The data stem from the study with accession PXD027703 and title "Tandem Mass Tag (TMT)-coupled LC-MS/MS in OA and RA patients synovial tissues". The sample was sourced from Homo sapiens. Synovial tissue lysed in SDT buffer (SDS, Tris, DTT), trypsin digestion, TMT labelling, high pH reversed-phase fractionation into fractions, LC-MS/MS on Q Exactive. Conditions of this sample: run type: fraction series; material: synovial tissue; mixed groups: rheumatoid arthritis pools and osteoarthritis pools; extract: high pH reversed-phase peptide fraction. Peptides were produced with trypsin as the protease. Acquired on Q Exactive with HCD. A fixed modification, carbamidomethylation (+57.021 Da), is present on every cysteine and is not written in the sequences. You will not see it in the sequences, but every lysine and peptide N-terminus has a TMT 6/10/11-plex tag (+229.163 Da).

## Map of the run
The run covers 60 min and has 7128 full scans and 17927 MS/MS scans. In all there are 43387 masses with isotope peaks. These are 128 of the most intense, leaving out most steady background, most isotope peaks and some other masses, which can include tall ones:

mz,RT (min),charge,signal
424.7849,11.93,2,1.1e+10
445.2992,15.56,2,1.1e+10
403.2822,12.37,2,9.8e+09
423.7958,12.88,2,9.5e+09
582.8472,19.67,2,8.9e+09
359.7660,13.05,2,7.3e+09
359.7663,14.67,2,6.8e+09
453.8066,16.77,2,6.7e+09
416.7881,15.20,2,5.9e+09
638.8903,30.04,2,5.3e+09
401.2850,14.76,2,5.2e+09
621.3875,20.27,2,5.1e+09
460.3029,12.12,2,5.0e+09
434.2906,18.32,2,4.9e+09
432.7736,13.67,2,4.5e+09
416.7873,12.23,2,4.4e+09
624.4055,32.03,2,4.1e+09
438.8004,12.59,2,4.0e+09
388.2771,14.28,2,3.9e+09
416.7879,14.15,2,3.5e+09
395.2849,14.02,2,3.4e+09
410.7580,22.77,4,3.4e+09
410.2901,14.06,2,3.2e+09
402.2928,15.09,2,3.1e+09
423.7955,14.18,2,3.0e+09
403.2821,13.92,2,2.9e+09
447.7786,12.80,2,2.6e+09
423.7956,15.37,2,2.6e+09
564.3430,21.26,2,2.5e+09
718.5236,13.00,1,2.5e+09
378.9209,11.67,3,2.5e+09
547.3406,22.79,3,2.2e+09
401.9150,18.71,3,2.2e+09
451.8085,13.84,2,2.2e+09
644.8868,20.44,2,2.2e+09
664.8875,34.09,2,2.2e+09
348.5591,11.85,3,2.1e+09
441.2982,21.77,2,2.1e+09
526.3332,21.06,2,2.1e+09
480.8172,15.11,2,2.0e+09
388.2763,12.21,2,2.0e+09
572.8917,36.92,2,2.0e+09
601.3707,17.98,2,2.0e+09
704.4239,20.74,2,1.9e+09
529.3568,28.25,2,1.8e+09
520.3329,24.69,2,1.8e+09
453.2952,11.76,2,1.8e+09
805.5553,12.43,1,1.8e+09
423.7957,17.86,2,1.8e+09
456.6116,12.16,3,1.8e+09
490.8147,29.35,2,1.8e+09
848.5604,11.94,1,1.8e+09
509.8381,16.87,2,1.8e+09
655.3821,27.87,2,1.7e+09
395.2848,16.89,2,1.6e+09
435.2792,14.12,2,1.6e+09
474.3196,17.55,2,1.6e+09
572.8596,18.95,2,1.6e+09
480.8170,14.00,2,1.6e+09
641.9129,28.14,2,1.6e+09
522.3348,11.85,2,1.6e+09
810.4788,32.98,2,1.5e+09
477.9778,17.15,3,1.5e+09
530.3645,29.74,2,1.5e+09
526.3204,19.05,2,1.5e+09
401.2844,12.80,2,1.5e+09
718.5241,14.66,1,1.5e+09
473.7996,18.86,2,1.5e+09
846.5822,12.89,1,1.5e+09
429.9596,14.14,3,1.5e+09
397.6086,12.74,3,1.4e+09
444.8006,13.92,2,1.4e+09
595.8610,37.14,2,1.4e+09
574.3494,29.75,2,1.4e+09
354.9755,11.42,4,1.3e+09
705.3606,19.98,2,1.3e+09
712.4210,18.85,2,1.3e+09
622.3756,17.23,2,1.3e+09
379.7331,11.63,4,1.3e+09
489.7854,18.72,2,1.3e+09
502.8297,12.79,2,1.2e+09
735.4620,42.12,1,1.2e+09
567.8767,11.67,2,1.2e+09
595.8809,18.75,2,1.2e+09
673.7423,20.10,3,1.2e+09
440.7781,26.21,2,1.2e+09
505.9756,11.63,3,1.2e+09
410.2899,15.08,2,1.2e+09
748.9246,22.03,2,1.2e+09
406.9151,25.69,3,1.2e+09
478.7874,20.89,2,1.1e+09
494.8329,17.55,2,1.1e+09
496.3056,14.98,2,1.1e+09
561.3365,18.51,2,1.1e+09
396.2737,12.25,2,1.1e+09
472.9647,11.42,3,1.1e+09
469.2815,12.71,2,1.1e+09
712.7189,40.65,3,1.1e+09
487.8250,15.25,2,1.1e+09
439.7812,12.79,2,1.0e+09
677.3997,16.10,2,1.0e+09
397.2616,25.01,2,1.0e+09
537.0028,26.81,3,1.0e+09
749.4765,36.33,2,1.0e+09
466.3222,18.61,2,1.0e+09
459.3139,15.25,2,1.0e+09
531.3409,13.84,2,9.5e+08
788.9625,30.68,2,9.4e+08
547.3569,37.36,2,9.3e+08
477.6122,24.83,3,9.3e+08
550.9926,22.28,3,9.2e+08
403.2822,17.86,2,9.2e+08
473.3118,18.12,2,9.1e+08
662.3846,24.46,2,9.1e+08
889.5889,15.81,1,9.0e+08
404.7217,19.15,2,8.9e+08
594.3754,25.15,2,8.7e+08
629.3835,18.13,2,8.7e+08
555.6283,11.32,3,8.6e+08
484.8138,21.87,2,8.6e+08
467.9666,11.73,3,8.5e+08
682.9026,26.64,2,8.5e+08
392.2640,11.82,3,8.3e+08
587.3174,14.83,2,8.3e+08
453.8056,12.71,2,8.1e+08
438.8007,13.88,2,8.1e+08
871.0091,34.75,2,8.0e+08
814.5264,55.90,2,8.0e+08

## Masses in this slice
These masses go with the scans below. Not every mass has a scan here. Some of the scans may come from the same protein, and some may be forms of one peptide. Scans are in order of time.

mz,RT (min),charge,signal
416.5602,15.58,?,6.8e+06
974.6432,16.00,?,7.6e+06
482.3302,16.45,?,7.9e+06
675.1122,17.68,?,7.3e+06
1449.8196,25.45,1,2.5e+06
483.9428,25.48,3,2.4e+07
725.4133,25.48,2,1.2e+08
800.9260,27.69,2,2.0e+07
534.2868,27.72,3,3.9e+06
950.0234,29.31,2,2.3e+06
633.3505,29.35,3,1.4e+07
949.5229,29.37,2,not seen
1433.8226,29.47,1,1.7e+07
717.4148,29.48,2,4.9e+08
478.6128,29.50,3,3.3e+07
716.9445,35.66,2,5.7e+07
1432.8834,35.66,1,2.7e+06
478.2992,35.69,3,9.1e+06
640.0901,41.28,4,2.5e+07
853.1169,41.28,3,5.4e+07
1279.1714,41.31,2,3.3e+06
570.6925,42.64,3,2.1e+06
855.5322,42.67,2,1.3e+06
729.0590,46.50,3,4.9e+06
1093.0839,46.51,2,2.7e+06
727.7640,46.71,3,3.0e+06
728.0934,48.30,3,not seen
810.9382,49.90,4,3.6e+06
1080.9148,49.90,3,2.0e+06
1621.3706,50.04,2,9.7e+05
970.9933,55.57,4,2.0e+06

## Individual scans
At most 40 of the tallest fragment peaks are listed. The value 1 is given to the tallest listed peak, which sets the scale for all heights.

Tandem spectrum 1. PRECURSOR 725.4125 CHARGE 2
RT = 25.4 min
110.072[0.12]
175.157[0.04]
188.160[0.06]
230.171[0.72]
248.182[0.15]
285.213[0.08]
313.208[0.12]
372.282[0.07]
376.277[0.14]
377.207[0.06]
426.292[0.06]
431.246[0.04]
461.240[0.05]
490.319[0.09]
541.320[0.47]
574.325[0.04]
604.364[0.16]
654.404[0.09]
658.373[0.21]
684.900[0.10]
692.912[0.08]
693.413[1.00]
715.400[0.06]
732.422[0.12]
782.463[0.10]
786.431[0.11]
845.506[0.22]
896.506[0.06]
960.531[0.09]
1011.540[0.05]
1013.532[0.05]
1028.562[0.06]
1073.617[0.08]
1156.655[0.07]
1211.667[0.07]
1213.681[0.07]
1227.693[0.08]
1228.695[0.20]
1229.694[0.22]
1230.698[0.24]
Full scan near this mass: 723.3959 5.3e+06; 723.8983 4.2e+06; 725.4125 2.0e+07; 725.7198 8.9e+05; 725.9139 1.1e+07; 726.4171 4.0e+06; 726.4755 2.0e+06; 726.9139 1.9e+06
Candidate: M(ox)LDLQNNK [99%]
Ion assignments:
693.413 → prec-CH4SO++
230.171 → cleaved tag
541.320 → b3-CH4SO
845.506 → y5
604.364 → y3
376.277 → y1
732.422 → y4
782.463 → b5-CH4SO
654.404 → b4-CH4SO
490.319 → y2
960.531 → y6
1073.617 → y7
426.292 → b2-CH4SO
377.207 → b1
715.400 → y4-NH3
896.506 → b6-CH4SO

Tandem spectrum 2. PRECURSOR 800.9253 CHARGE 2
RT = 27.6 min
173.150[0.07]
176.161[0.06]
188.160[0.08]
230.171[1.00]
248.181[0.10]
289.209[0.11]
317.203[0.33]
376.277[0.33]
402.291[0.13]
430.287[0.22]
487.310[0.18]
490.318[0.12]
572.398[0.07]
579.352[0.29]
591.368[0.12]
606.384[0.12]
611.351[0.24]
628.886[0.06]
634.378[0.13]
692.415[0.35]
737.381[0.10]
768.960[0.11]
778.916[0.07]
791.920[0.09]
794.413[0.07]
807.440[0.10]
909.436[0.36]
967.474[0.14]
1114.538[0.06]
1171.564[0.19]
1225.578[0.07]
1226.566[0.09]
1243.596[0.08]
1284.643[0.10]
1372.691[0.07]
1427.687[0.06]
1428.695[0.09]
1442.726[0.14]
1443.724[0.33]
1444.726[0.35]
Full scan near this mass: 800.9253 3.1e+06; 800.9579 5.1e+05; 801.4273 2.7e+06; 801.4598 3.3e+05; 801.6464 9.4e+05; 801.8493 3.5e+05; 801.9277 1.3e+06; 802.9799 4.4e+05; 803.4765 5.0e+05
Candidate: SLGFCDTTNK [99%]
Ion assignments:
230.171 → cleaved tag
909.436 → b6
692.415 → y4
317.203 → b1
376.277 → y1
430.287 → b2
1171.564 → y8
487.310 → b3
967.474 → y6
634.378 → b4
402.291 → a2
606.384 → a4
490.318 → y2
591.368 → y3
289.209 → a1
1284.643 → y9
807.440 → y5
791.920 → prec-H2O++
1225.578 → b9
794.413 → b5
1114.538 → y7

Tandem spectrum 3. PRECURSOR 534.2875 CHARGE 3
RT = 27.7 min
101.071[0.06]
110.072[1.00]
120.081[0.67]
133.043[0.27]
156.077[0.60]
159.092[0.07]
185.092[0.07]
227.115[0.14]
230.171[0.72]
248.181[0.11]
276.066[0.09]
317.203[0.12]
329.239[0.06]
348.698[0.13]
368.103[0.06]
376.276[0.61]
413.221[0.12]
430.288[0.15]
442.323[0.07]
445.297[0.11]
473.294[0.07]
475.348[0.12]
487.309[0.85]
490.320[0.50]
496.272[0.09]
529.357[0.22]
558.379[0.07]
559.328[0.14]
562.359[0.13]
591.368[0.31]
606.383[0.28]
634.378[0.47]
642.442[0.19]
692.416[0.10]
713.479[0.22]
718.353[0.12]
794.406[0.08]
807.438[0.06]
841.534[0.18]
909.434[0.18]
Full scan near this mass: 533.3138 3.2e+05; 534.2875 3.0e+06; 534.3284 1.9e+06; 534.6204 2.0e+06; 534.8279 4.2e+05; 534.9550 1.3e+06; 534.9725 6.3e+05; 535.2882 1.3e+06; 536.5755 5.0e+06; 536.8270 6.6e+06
Same neutral mass as scan 2, at another charge and at about the same time. Shared peaks include scan 2's b4, b5, b6, y1, y2, y3, y4 and y5.
Candidate: SLGFCDTTNK [99%]
Ion assignments:
487.309 → b3
230.171 → cleaved tag
120.081 → imm F
376.276 → y1
490.320 → y2
634.378 → b4
591.368 → y3
606.383 → a4
133.043 → imm C(cam)
909.434 → b6
430.288 → b2
317.203 → b1
692.416 → y4
276.066 → int(CD)
794.406 → b5
473.294 → y2-NH3
807.438 → y5

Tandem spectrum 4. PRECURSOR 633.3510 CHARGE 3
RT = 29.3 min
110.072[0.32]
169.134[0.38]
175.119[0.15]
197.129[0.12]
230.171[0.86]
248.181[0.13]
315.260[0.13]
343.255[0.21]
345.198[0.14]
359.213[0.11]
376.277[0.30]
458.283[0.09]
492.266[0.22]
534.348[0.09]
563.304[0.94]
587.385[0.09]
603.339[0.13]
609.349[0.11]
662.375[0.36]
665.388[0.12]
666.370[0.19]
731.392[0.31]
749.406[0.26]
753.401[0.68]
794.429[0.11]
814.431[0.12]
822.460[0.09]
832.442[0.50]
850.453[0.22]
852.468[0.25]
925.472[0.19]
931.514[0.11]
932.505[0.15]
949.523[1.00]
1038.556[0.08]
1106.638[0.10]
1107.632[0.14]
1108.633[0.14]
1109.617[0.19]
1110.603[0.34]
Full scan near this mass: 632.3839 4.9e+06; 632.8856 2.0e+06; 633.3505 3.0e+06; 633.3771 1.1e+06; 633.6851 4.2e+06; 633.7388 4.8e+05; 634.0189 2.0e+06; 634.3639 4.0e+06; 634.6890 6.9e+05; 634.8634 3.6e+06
Candidate: DFAVSTVPVSGPSHLR [99%]
Ion assignments:
949.523 → b7
563.304 → b3
230.171 → cleaved tag
753.401 → y7
832.442 → b6-H2O
169.134 → int(VP-CO)
662.375 → b4
110.072 → imm H
731.392 → b5-H2O
749.406 → b5
852.468 → y8
850.453 → b6
492.266 → b2
666.370 → y6
932.505 → y9-NH3
175.119 → y1
345.198 → b1
197.129 → int(VP)
931.514 → b7-H2O
609.349 → y5
822.460 → a6

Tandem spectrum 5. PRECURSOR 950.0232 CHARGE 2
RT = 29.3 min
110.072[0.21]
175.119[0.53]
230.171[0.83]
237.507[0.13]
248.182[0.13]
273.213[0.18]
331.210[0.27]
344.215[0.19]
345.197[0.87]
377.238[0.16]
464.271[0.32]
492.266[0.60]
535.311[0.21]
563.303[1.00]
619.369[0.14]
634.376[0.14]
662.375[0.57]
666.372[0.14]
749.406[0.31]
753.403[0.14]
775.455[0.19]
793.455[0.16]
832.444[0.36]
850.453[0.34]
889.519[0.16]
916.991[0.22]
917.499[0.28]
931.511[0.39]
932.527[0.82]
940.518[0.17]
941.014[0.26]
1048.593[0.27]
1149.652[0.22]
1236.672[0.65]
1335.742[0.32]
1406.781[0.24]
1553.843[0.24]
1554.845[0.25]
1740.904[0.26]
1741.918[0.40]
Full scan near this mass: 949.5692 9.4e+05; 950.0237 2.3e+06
Candidate: DFAVSTVPVSGPSHLR selected as M+1 [98%]
Ion assignments:
563.303 → b3
345.197 → b1
230.171 → cleaved tag
1236.672 → y12
492.266 → b2
662.375 → b4
175.119 → y1
931.511 → b7-H2O
832.444 → b6-H2O
850.453 → b6
464.271 → a2
1335.742 → y13
749.406 → b5
1048.593 → y10
941.014 → prec-NH3++
1554.845 → y15 M+1
1553.843 → y15
1406.781 → y14
1149.652 → y11
110.072 → imm H
535.311 → a3
940.518 → prec-H2O++
753.403 → y7
666.372 → y6
634.376 → a4

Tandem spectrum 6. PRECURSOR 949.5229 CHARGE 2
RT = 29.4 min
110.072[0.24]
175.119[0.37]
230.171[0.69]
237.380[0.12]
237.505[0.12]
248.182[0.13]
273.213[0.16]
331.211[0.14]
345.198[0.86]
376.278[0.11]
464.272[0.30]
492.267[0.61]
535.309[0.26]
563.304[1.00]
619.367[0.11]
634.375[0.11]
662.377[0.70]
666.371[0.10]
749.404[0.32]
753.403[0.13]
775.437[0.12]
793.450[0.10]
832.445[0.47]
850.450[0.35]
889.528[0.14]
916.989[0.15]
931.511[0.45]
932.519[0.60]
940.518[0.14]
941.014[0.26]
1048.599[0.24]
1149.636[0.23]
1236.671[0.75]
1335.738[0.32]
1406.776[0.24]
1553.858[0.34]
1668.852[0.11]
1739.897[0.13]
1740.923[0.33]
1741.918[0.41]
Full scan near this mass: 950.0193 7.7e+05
Same neutral mass as scan 4, in a different charge state and at about the same time. Shared peaks include that scan's b2, b3, b4, b5, b6, y1, y6 and y7.
Candidate: DFAVSTVPVSGPSHLR [98%]
Ion assignments:
563.304 → b3
345.198 → b1
1236.671 → y12
662.377 → b4
230.171 → cleaved tag
492.267 → b2
832.445 → b6-H2O
931.511 → b7-H2O
175.119 → y1
850.450 → b6
1553.858 → y15
1335.738 → y13
749.404 → b5
464.272 → a2
535.309 → a3
941.014 → prec-NH3++
1048.599 → y10
1406.776 → y14
110.072 → imm H
1149.636 → y11
940.518 → prec-H2O++
753.403 → y7
634.375 → a4
666.371 → y6

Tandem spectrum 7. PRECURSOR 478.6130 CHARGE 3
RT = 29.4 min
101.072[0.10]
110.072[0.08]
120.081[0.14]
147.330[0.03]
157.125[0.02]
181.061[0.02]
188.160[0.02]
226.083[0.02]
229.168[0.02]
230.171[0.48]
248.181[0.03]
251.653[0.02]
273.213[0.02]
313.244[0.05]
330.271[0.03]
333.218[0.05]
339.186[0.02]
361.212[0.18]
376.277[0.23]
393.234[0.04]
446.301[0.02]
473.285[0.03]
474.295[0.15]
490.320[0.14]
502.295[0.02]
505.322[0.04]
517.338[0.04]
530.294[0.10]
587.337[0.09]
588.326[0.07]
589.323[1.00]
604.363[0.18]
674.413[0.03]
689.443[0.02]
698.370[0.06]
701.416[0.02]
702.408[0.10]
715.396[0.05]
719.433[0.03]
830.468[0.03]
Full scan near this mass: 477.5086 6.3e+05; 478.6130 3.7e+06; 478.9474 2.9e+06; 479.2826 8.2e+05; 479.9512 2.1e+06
Relative to scan 1, this peptide measures about 15.99 Da lighter. Recurring here: scan 1's y1, y2 and y3. Moved by the same mass: that scan's b1 to 361.212.
Candidate: MLDLQNNK [99%]
Ion assignments:
589.323 → b3
230.171 → cleaved tag
376.277 → y1
361.212 → b1
604.363 → y3
474.295 → b2
490.320 → y2
702.408 → b4
101.072 → imm Q
587.337 → y3-NH3
715.396 → y4-NH3
333.218 → a1
830.468 → b5
674.413 → a4
446.301 → a2

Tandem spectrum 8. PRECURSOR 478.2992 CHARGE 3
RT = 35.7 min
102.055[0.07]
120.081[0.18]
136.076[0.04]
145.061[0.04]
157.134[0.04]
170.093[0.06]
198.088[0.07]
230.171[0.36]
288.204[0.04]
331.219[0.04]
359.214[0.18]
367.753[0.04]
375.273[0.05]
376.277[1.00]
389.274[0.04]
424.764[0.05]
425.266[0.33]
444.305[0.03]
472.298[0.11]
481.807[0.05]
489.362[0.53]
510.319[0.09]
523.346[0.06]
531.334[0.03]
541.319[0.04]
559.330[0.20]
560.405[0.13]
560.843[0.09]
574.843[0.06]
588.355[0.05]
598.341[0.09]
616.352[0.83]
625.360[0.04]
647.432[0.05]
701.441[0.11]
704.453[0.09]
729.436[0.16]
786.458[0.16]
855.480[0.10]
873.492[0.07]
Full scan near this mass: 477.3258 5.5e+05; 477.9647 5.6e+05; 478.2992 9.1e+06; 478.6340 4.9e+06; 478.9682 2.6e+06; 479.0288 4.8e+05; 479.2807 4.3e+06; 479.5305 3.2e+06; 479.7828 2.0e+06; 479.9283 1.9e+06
Candidate: ELSGLGSALK [99%]
Ion assignments:
376.277 → y1
616.352 → b4
489.362 → y2
230.171 → cleaved tag
559.330 → b3
359.214 → b1
786.458 → b6
729.436 → b5
472.298 → b2
701.441 → a5
855.480 → b7-H2O
598.341 → b4-H2O
704.453 → y5
873.492 → b7
102.055 → imm E
647.432 → y4
588.355 → a4
145.061 → int(SG)
331.219 → a1
541.319 → b3-H2O
444.305 → a2
531.334 → a3

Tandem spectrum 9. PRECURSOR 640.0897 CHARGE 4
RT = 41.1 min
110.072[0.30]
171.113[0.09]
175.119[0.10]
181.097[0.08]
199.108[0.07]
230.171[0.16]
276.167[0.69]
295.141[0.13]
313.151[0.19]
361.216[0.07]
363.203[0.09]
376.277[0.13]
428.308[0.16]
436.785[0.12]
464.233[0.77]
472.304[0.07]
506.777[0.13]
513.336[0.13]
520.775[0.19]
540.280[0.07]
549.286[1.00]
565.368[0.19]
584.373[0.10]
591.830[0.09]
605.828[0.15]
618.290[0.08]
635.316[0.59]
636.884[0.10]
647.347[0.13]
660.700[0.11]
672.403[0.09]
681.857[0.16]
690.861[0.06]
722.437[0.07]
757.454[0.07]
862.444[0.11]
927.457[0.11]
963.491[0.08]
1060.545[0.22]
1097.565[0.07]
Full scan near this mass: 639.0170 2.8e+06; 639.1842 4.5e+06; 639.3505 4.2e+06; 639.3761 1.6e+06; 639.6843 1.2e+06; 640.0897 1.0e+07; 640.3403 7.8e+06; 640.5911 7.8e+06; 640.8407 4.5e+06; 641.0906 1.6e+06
Candidate: VVHCSDLGLTSVPTNIPFDTR [99%]
Ion assignments:
549.286 → b8++
464.233 → b6++
276.167 → y2
635.316 → y5
110.072 → imm H
1060.545 → y9
520.775 → b7++
565.368 → b3
313.151 → int(PTN)
230.171 → cleaved tag
428.308 → b2
605.828 → b9++
647.347 → b10-H2O++
295.141 → int(PTN-H2O)
927.457 → b6
862.444 → y7
175.119 → y1
171.113 → int(LG)
363.203 → b4++
181.097 → int(PT-H2O)
963.491 → y8
618.290 → y5-NH3
540.280 → b8-H2O++
1097.565 → b8
199.108 → int(PT)
690.861 → b11-H2O++

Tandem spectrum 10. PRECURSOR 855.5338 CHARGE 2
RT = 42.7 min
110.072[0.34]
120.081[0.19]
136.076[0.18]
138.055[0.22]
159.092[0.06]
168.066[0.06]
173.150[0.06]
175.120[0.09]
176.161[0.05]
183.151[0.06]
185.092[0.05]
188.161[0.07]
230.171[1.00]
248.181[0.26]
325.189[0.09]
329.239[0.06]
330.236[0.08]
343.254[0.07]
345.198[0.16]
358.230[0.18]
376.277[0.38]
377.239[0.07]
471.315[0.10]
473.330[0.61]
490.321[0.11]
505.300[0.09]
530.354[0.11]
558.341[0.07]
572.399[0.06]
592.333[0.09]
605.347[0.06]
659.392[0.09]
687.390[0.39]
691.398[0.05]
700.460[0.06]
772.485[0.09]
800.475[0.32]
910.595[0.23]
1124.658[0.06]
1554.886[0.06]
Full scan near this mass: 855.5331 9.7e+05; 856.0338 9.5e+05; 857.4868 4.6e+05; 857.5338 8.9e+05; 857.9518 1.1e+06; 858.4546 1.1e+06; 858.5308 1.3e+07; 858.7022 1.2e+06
Candidate: QLSEIPLNLPK [99%]
Ion assignments:
230.171 → cleaved tag
473.330 → y2
687.390 → b4
376.277 → y1
800.475 → b5
910.595 → y6
358.230 → b1
530.354 → a3
471.315 → b2
325.189 → int(PLN)
659.392 → a4
772.485 → a5
330.236 → a1
1124.658 → b8
700.460 → y4

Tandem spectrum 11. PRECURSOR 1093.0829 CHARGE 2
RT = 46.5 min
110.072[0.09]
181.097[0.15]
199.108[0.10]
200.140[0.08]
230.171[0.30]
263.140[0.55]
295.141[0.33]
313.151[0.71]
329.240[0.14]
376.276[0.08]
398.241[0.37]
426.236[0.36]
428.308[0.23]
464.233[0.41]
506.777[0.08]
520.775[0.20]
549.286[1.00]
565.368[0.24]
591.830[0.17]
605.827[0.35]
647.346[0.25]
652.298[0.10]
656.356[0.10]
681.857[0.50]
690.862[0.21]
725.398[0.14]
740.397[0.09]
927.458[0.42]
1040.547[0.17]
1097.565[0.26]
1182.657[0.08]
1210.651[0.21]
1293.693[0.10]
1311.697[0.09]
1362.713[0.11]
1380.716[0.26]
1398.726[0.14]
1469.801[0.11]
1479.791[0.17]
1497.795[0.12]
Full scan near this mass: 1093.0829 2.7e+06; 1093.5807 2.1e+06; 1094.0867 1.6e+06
Compared with scan 9, the neutral mass is about 372.18 Da lighter. Shared peaks include scan 9's b2, b3, b6, b8 and b9++. Moved by the same mass: that scan's y5 to 263.140 (y2 here).
Candidate: VVHCSDLGLTSVPTNIPF [99%]
Ion assignments:
313.151 → int(PTN)
263.140 → y2
927.458 → b6
426.236 → int(PTNI)
605.827 → b9++
295.141 → int(PTN-H2O)
230.171 → cleaved tag
1097.565 → b8
1380.716 → b11-H2O
647.346 → b10-H2O++
565.368 → b3
428.308 → b2
1210.651 → b9
690.862 → b11-H2O++
1040.547 → b7
1479.791 → b12-H2O
181.097 → int(PT-H2O)
725.398 → b4
1398.726 → b11
329.240 → b1
1497.795 → b12
1469.801 → a12
656.356 → b10++
199.108 → int(PT)
1293.693 → b10-H2O
1311.697 → b10
110.072 → imm H
740.397 → b12-H2O++
1182.657 → a9

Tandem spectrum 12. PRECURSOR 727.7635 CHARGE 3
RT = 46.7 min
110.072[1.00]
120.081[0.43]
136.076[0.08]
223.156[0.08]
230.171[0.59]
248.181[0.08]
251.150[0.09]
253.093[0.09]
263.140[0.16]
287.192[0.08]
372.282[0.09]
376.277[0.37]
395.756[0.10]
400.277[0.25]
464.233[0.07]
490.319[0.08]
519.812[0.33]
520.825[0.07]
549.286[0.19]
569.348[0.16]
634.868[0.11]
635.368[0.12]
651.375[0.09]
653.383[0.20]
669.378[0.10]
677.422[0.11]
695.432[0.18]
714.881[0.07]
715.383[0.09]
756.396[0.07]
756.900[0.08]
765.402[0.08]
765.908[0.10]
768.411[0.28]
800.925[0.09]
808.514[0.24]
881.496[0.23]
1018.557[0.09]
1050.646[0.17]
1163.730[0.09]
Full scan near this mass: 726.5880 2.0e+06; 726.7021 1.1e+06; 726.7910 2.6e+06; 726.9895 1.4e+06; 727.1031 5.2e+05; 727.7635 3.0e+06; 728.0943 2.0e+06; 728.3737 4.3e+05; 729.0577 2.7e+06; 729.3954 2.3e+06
Candidate: GLPPTLLELHLDYNK [99%]
Ion assignments:
110.072 → imm H
230.171 → cleaved tag
376.277 → y1
768.411 → y4
400.277 → b2
808.514 → b6
881.496 → y5
653.383 → y3
695.432 → b5
1050.646 → b8
635.368 → y3-H2O
677.422 → b5-H2O
251.150 → int(LH)
1018.557 → y6
372.282 → a2
1163.730 → b9
651.375 → int(PPTLLE)
490.319 → y2
287.192 → b1
223.156 → int(LH-CO)
136.076 → imm Y

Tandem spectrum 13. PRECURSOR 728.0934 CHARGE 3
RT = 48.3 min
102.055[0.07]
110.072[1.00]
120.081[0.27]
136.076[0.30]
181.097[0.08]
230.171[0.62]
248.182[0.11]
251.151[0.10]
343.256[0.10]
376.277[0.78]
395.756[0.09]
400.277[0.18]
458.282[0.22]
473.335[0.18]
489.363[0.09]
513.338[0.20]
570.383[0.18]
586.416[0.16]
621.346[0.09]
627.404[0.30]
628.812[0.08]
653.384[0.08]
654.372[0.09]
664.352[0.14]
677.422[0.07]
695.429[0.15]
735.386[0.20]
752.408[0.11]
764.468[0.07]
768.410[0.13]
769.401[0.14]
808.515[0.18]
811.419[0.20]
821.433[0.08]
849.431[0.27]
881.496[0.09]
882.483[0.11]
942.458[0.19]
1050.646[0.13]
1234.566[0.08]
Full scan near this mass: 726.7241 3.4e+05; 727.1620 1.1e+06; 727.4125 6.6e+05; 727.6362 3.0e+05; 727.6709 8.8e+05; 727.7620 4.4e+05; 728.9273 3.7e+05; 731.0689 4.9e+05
Relative to scan 12, this peptide measures about 0.99 Da heavier. Recurring here: scan 12's b2, b5, b6, b8 and y1. Moved by the same mass: that scan's y3 to 654.372, y4 to 769.401, y5 to 882.483.
Candidate: GLPPTLLELHLDYN(deam)K [60%]; else GLPPTLLELHLDYNK selected as M+1 [30%]
Deamidation and a 13C precursor both add about 1 Da.
Ion assignments for the leading candidate:
110.072 → imm H
376.277 → y1
230.171 → cleaved tag
136.076 → imm Y
808.515 → b6
400.277 → b2
695.429 → b5
769.401 → y4
1050.646 → b8
882.483 → y5
251.151 → int(LH)
654.372 → y3
677.422 → b5-H2O
102.055 → imm E

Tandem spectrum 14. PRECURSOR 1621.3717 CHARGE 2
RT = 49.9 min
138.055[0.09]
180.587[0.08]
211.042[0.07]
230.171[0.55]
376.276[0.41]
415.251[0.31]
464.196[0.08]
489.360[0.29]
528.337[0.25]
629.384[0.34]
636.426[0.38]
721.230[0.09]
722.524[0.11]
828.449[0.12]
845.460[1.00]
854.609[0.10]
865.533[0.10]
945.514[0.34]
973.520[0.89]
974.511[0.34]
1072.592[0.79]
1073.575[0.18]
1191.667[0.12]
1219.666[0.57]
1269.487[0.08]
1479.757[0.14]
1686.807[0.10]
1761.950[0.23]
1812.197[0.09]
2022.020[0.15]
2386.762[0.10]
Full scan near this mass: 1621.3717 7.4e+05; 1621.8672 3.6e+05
Candidate: GQLTTDQVFPYPSVLNEEQTQFLK selected as M+1 [99%]
Ion assignments:
845.460 → b6
973.520 → b7
1072.592 → b8
1219.666 → b9
230.171 → cleaved tag
376.276 → y1
636.426 → y3
629.384 → b4
415.251 → b2
489.360 → y2
528.337 → b3
1761.950 → y13
1479.757 → b11
1191.667 → a9
865.533 → y5

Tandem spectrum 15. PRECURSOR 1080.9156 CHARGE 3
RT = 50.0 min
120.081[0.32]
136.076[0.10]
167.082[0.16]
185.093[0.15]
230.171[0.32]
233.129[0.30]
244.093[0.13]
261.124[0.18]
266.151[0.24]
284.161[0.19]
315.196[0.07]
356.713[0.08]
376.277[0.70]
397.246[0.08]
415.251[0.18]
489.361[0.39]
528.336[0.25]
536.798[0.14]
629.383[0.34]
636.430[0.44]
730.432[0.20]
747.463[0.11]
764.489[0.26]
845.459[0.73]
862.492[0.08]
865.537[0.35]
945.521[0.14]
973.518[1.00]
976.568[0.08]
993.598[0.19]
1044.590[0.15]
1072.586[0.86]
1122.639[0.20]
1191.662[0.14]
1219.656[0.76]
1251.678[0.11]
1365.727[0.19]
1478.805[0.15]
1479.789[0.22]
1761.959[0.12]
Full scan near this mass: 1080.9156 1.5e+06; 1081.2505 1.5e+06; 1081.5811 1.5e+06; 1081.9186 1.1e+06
Candidate: GQLTTDQVFPYPSVLNEEQTQFLK [99%]
Ion assignments:
973.518 → b7
1072.586 → b8
1219.656 → b9
845.459 → b6
376.277 → y1
636.430 → y3
489.361 → y2
865.537 → y5
629.383 → b4
230.171 → cleaved tag
120.081 → imm F
233.129 → int(PY-CO)
764.489 → y4
528.336 → b3
266.151 → int(PSV-H2O)
730.432 → b5
1122.639 → y7
993.598 → y6
284.161 → int(PSV)
1365.727 → y9
261.124 → int(PY)
415.251 → b2
167.082 → int(PS-H2O)
185.093 → int(PS)
1044.590 → a8
1478.805 → y10
945.521 → a7
1191.662 → a9
244.093 → int(DQ)
1761.959 → y13
1251.678 → y8
747.463 → y4-NH3
136.076 → imm Y
397.246 → int(PSVL)
976.568 → y6-NH3

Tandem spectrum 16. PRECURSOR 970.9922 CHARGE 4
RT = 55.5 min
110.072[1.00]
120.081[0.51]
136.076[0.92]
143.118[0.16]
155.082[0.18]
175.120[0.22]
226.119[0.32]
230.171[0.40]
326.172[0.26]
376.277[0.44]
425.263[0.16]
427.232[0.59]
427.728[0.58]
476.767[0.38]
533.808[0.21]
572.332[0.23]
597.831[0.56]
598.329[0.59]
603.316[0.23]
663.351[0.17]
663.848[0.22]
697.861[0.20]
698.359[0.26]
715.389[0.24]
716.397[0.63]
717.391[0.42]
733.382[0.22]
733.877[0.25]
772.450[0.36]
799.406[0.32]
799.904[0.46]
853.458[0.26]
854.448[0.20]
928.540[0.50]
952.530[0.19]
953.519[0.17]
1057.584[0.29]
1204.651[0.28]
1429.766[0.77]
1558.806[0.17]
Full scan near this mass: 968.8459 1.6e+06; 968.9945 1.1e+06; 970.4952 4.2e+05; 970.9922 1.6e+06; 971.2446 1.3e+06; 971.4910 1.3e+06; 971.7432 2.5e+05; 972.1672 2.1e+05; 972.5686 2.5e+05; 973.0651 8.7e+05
Candidate: GMNALHVLEMSANPLDNN(deam)GIEPGAFEGVTVFHIR selected as M+1 [55%]; else GMNALHVLEMSAN(deam)PLDNNGIEPGAFEGVTVFHIR selected as M+1 [20%]; else GMNALHVLEMSANPLDN(deam)NGIEPGAFEGVTVFHIR selected as M+1 [10%]
Ion assignments for the leading candidate:
110.072 → imm H
1429.766 → y13
716.397 → b5
427.232 → b6++
598.329 → b9++ M+1
597.831 → b9++
120.081 → imm F
928.540 → y8
799.904 → b13++ M+1
230.171 → cleaved tag
476.767 → b7++
772.450 → y6
226.119 → int(PGA)
799.406 → b13++
1057.584 → y9
1204.651 → y10
326.172 → int(PLD)
853.458 → b6
698.359 → b11-NH3++
733.877 → b12-NH3++
715.389 → y13++
572.332 → y4
603.316 → b4
663.848 → b10++ M+1
733.382 → b12-H2O++
175.120 → y1
697.861 → b11-H2O++
952.530 → b7
155.082 → int(PG)
663.351 → b10++
1558.806 → y14
425.263 → y3

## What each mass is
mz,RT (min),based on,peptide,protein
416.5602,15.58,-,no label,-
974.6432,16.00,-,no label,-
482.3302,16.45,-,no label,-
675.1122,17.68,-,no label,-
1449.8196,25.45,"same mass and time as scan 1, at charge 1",M(ox)LDLQNNK,ASPN
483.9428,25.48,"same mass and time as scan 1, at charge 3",M(ox)LDLQNNK,ASPN
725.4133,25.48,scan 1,M(ox)LDLQNNK,ASPN
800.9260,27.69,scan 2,SLGFCDTTNK,C1QA
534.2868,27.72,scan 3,SLGFCDTTNK,C1QA
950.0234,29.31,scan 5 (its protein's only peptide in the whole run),DFAVSTVPVSGPSHLR selected as M+1,DDAH2 (rests on one peptide)
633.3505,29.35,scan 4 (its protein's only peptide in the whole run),DFAVSTVPVSGPSHLR,DDAH2 (rests on one peptide)
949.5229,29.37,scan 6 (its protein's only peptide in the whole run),DFAVSTVPVSGPSHLR,DDAH2 (rests on one peptide)
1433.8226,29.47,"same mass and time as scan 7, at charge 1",MLDLQNNK,ASPN
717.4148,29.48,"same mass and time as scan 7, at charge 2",MLDLQNNK,ASPN
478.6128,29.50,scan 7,MLDLQNNK,ASPN
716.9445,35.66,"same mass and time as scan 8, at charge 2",ELSGLGSALK,ACADVL
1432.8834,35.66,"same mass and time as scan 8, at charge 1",ELSGLGSALK,ACADVL
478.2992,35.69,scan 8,ELSGLGSALK,ACADVL
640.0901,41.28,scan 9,VVHCSDLGLTSVPTNIPFDTR,ASPN
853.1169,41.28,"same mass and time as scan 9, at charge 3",VVHCSDLGLTSVPTNIPFDTR,ASPN
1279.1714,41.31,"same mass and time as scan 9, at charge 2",VVHCSDLGLTSVPTNIPFDTR,ASPN
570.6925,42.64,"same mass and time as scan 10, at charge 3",QLSEIPLNLPK,ASPN
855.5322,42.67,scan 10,QLSEIPLNLPK,ASPN
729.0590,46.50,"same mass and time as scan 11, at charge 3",VVHCSDLGLTSVPTNIPF,ASPN
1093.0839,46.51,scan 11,VVHCSDLGLTSVPTNIPF,ASPN
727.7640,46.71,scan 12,GLPPTLLELHLDYNK,ASPN
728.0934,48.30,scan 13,GLPPTLLELHLDYN(deam)K (uncertain),ASPN
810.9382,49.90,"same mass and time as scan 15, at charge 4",GQLTTDQVFPYPSVLNEEQTQFLK,ACADVL
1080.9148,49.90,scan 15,GQLTTDQVFPYPSVLNEEQTQFLK,ACADVL
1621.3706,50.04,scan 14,GQLTTDQVFPYPSVLNEEQTQFLK selected as M+1,ACADVL
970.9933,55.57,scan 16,GMNALHVLEMSANPLDNN(deam)GIEPGAFEGVTVFHIR selected as M+1 (uncertain),ASPN

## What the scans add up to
- Scans 1, 7, 9, 10, 11, 12, 13 and 16: 6 peptides of Asporin (ASPN, Q9BXN1). These scans cover residues 85-113, 161-171, 193-226 and 238-252 of its 380 residues.
- Scans 8, 14 and 15: 2 peptides of Very long-chain specific acyl-CoA dehydrogenase, mitochondrial (ACADVL, P49748). These scans cover residues 80-103 and 483-492 of its 655 residues.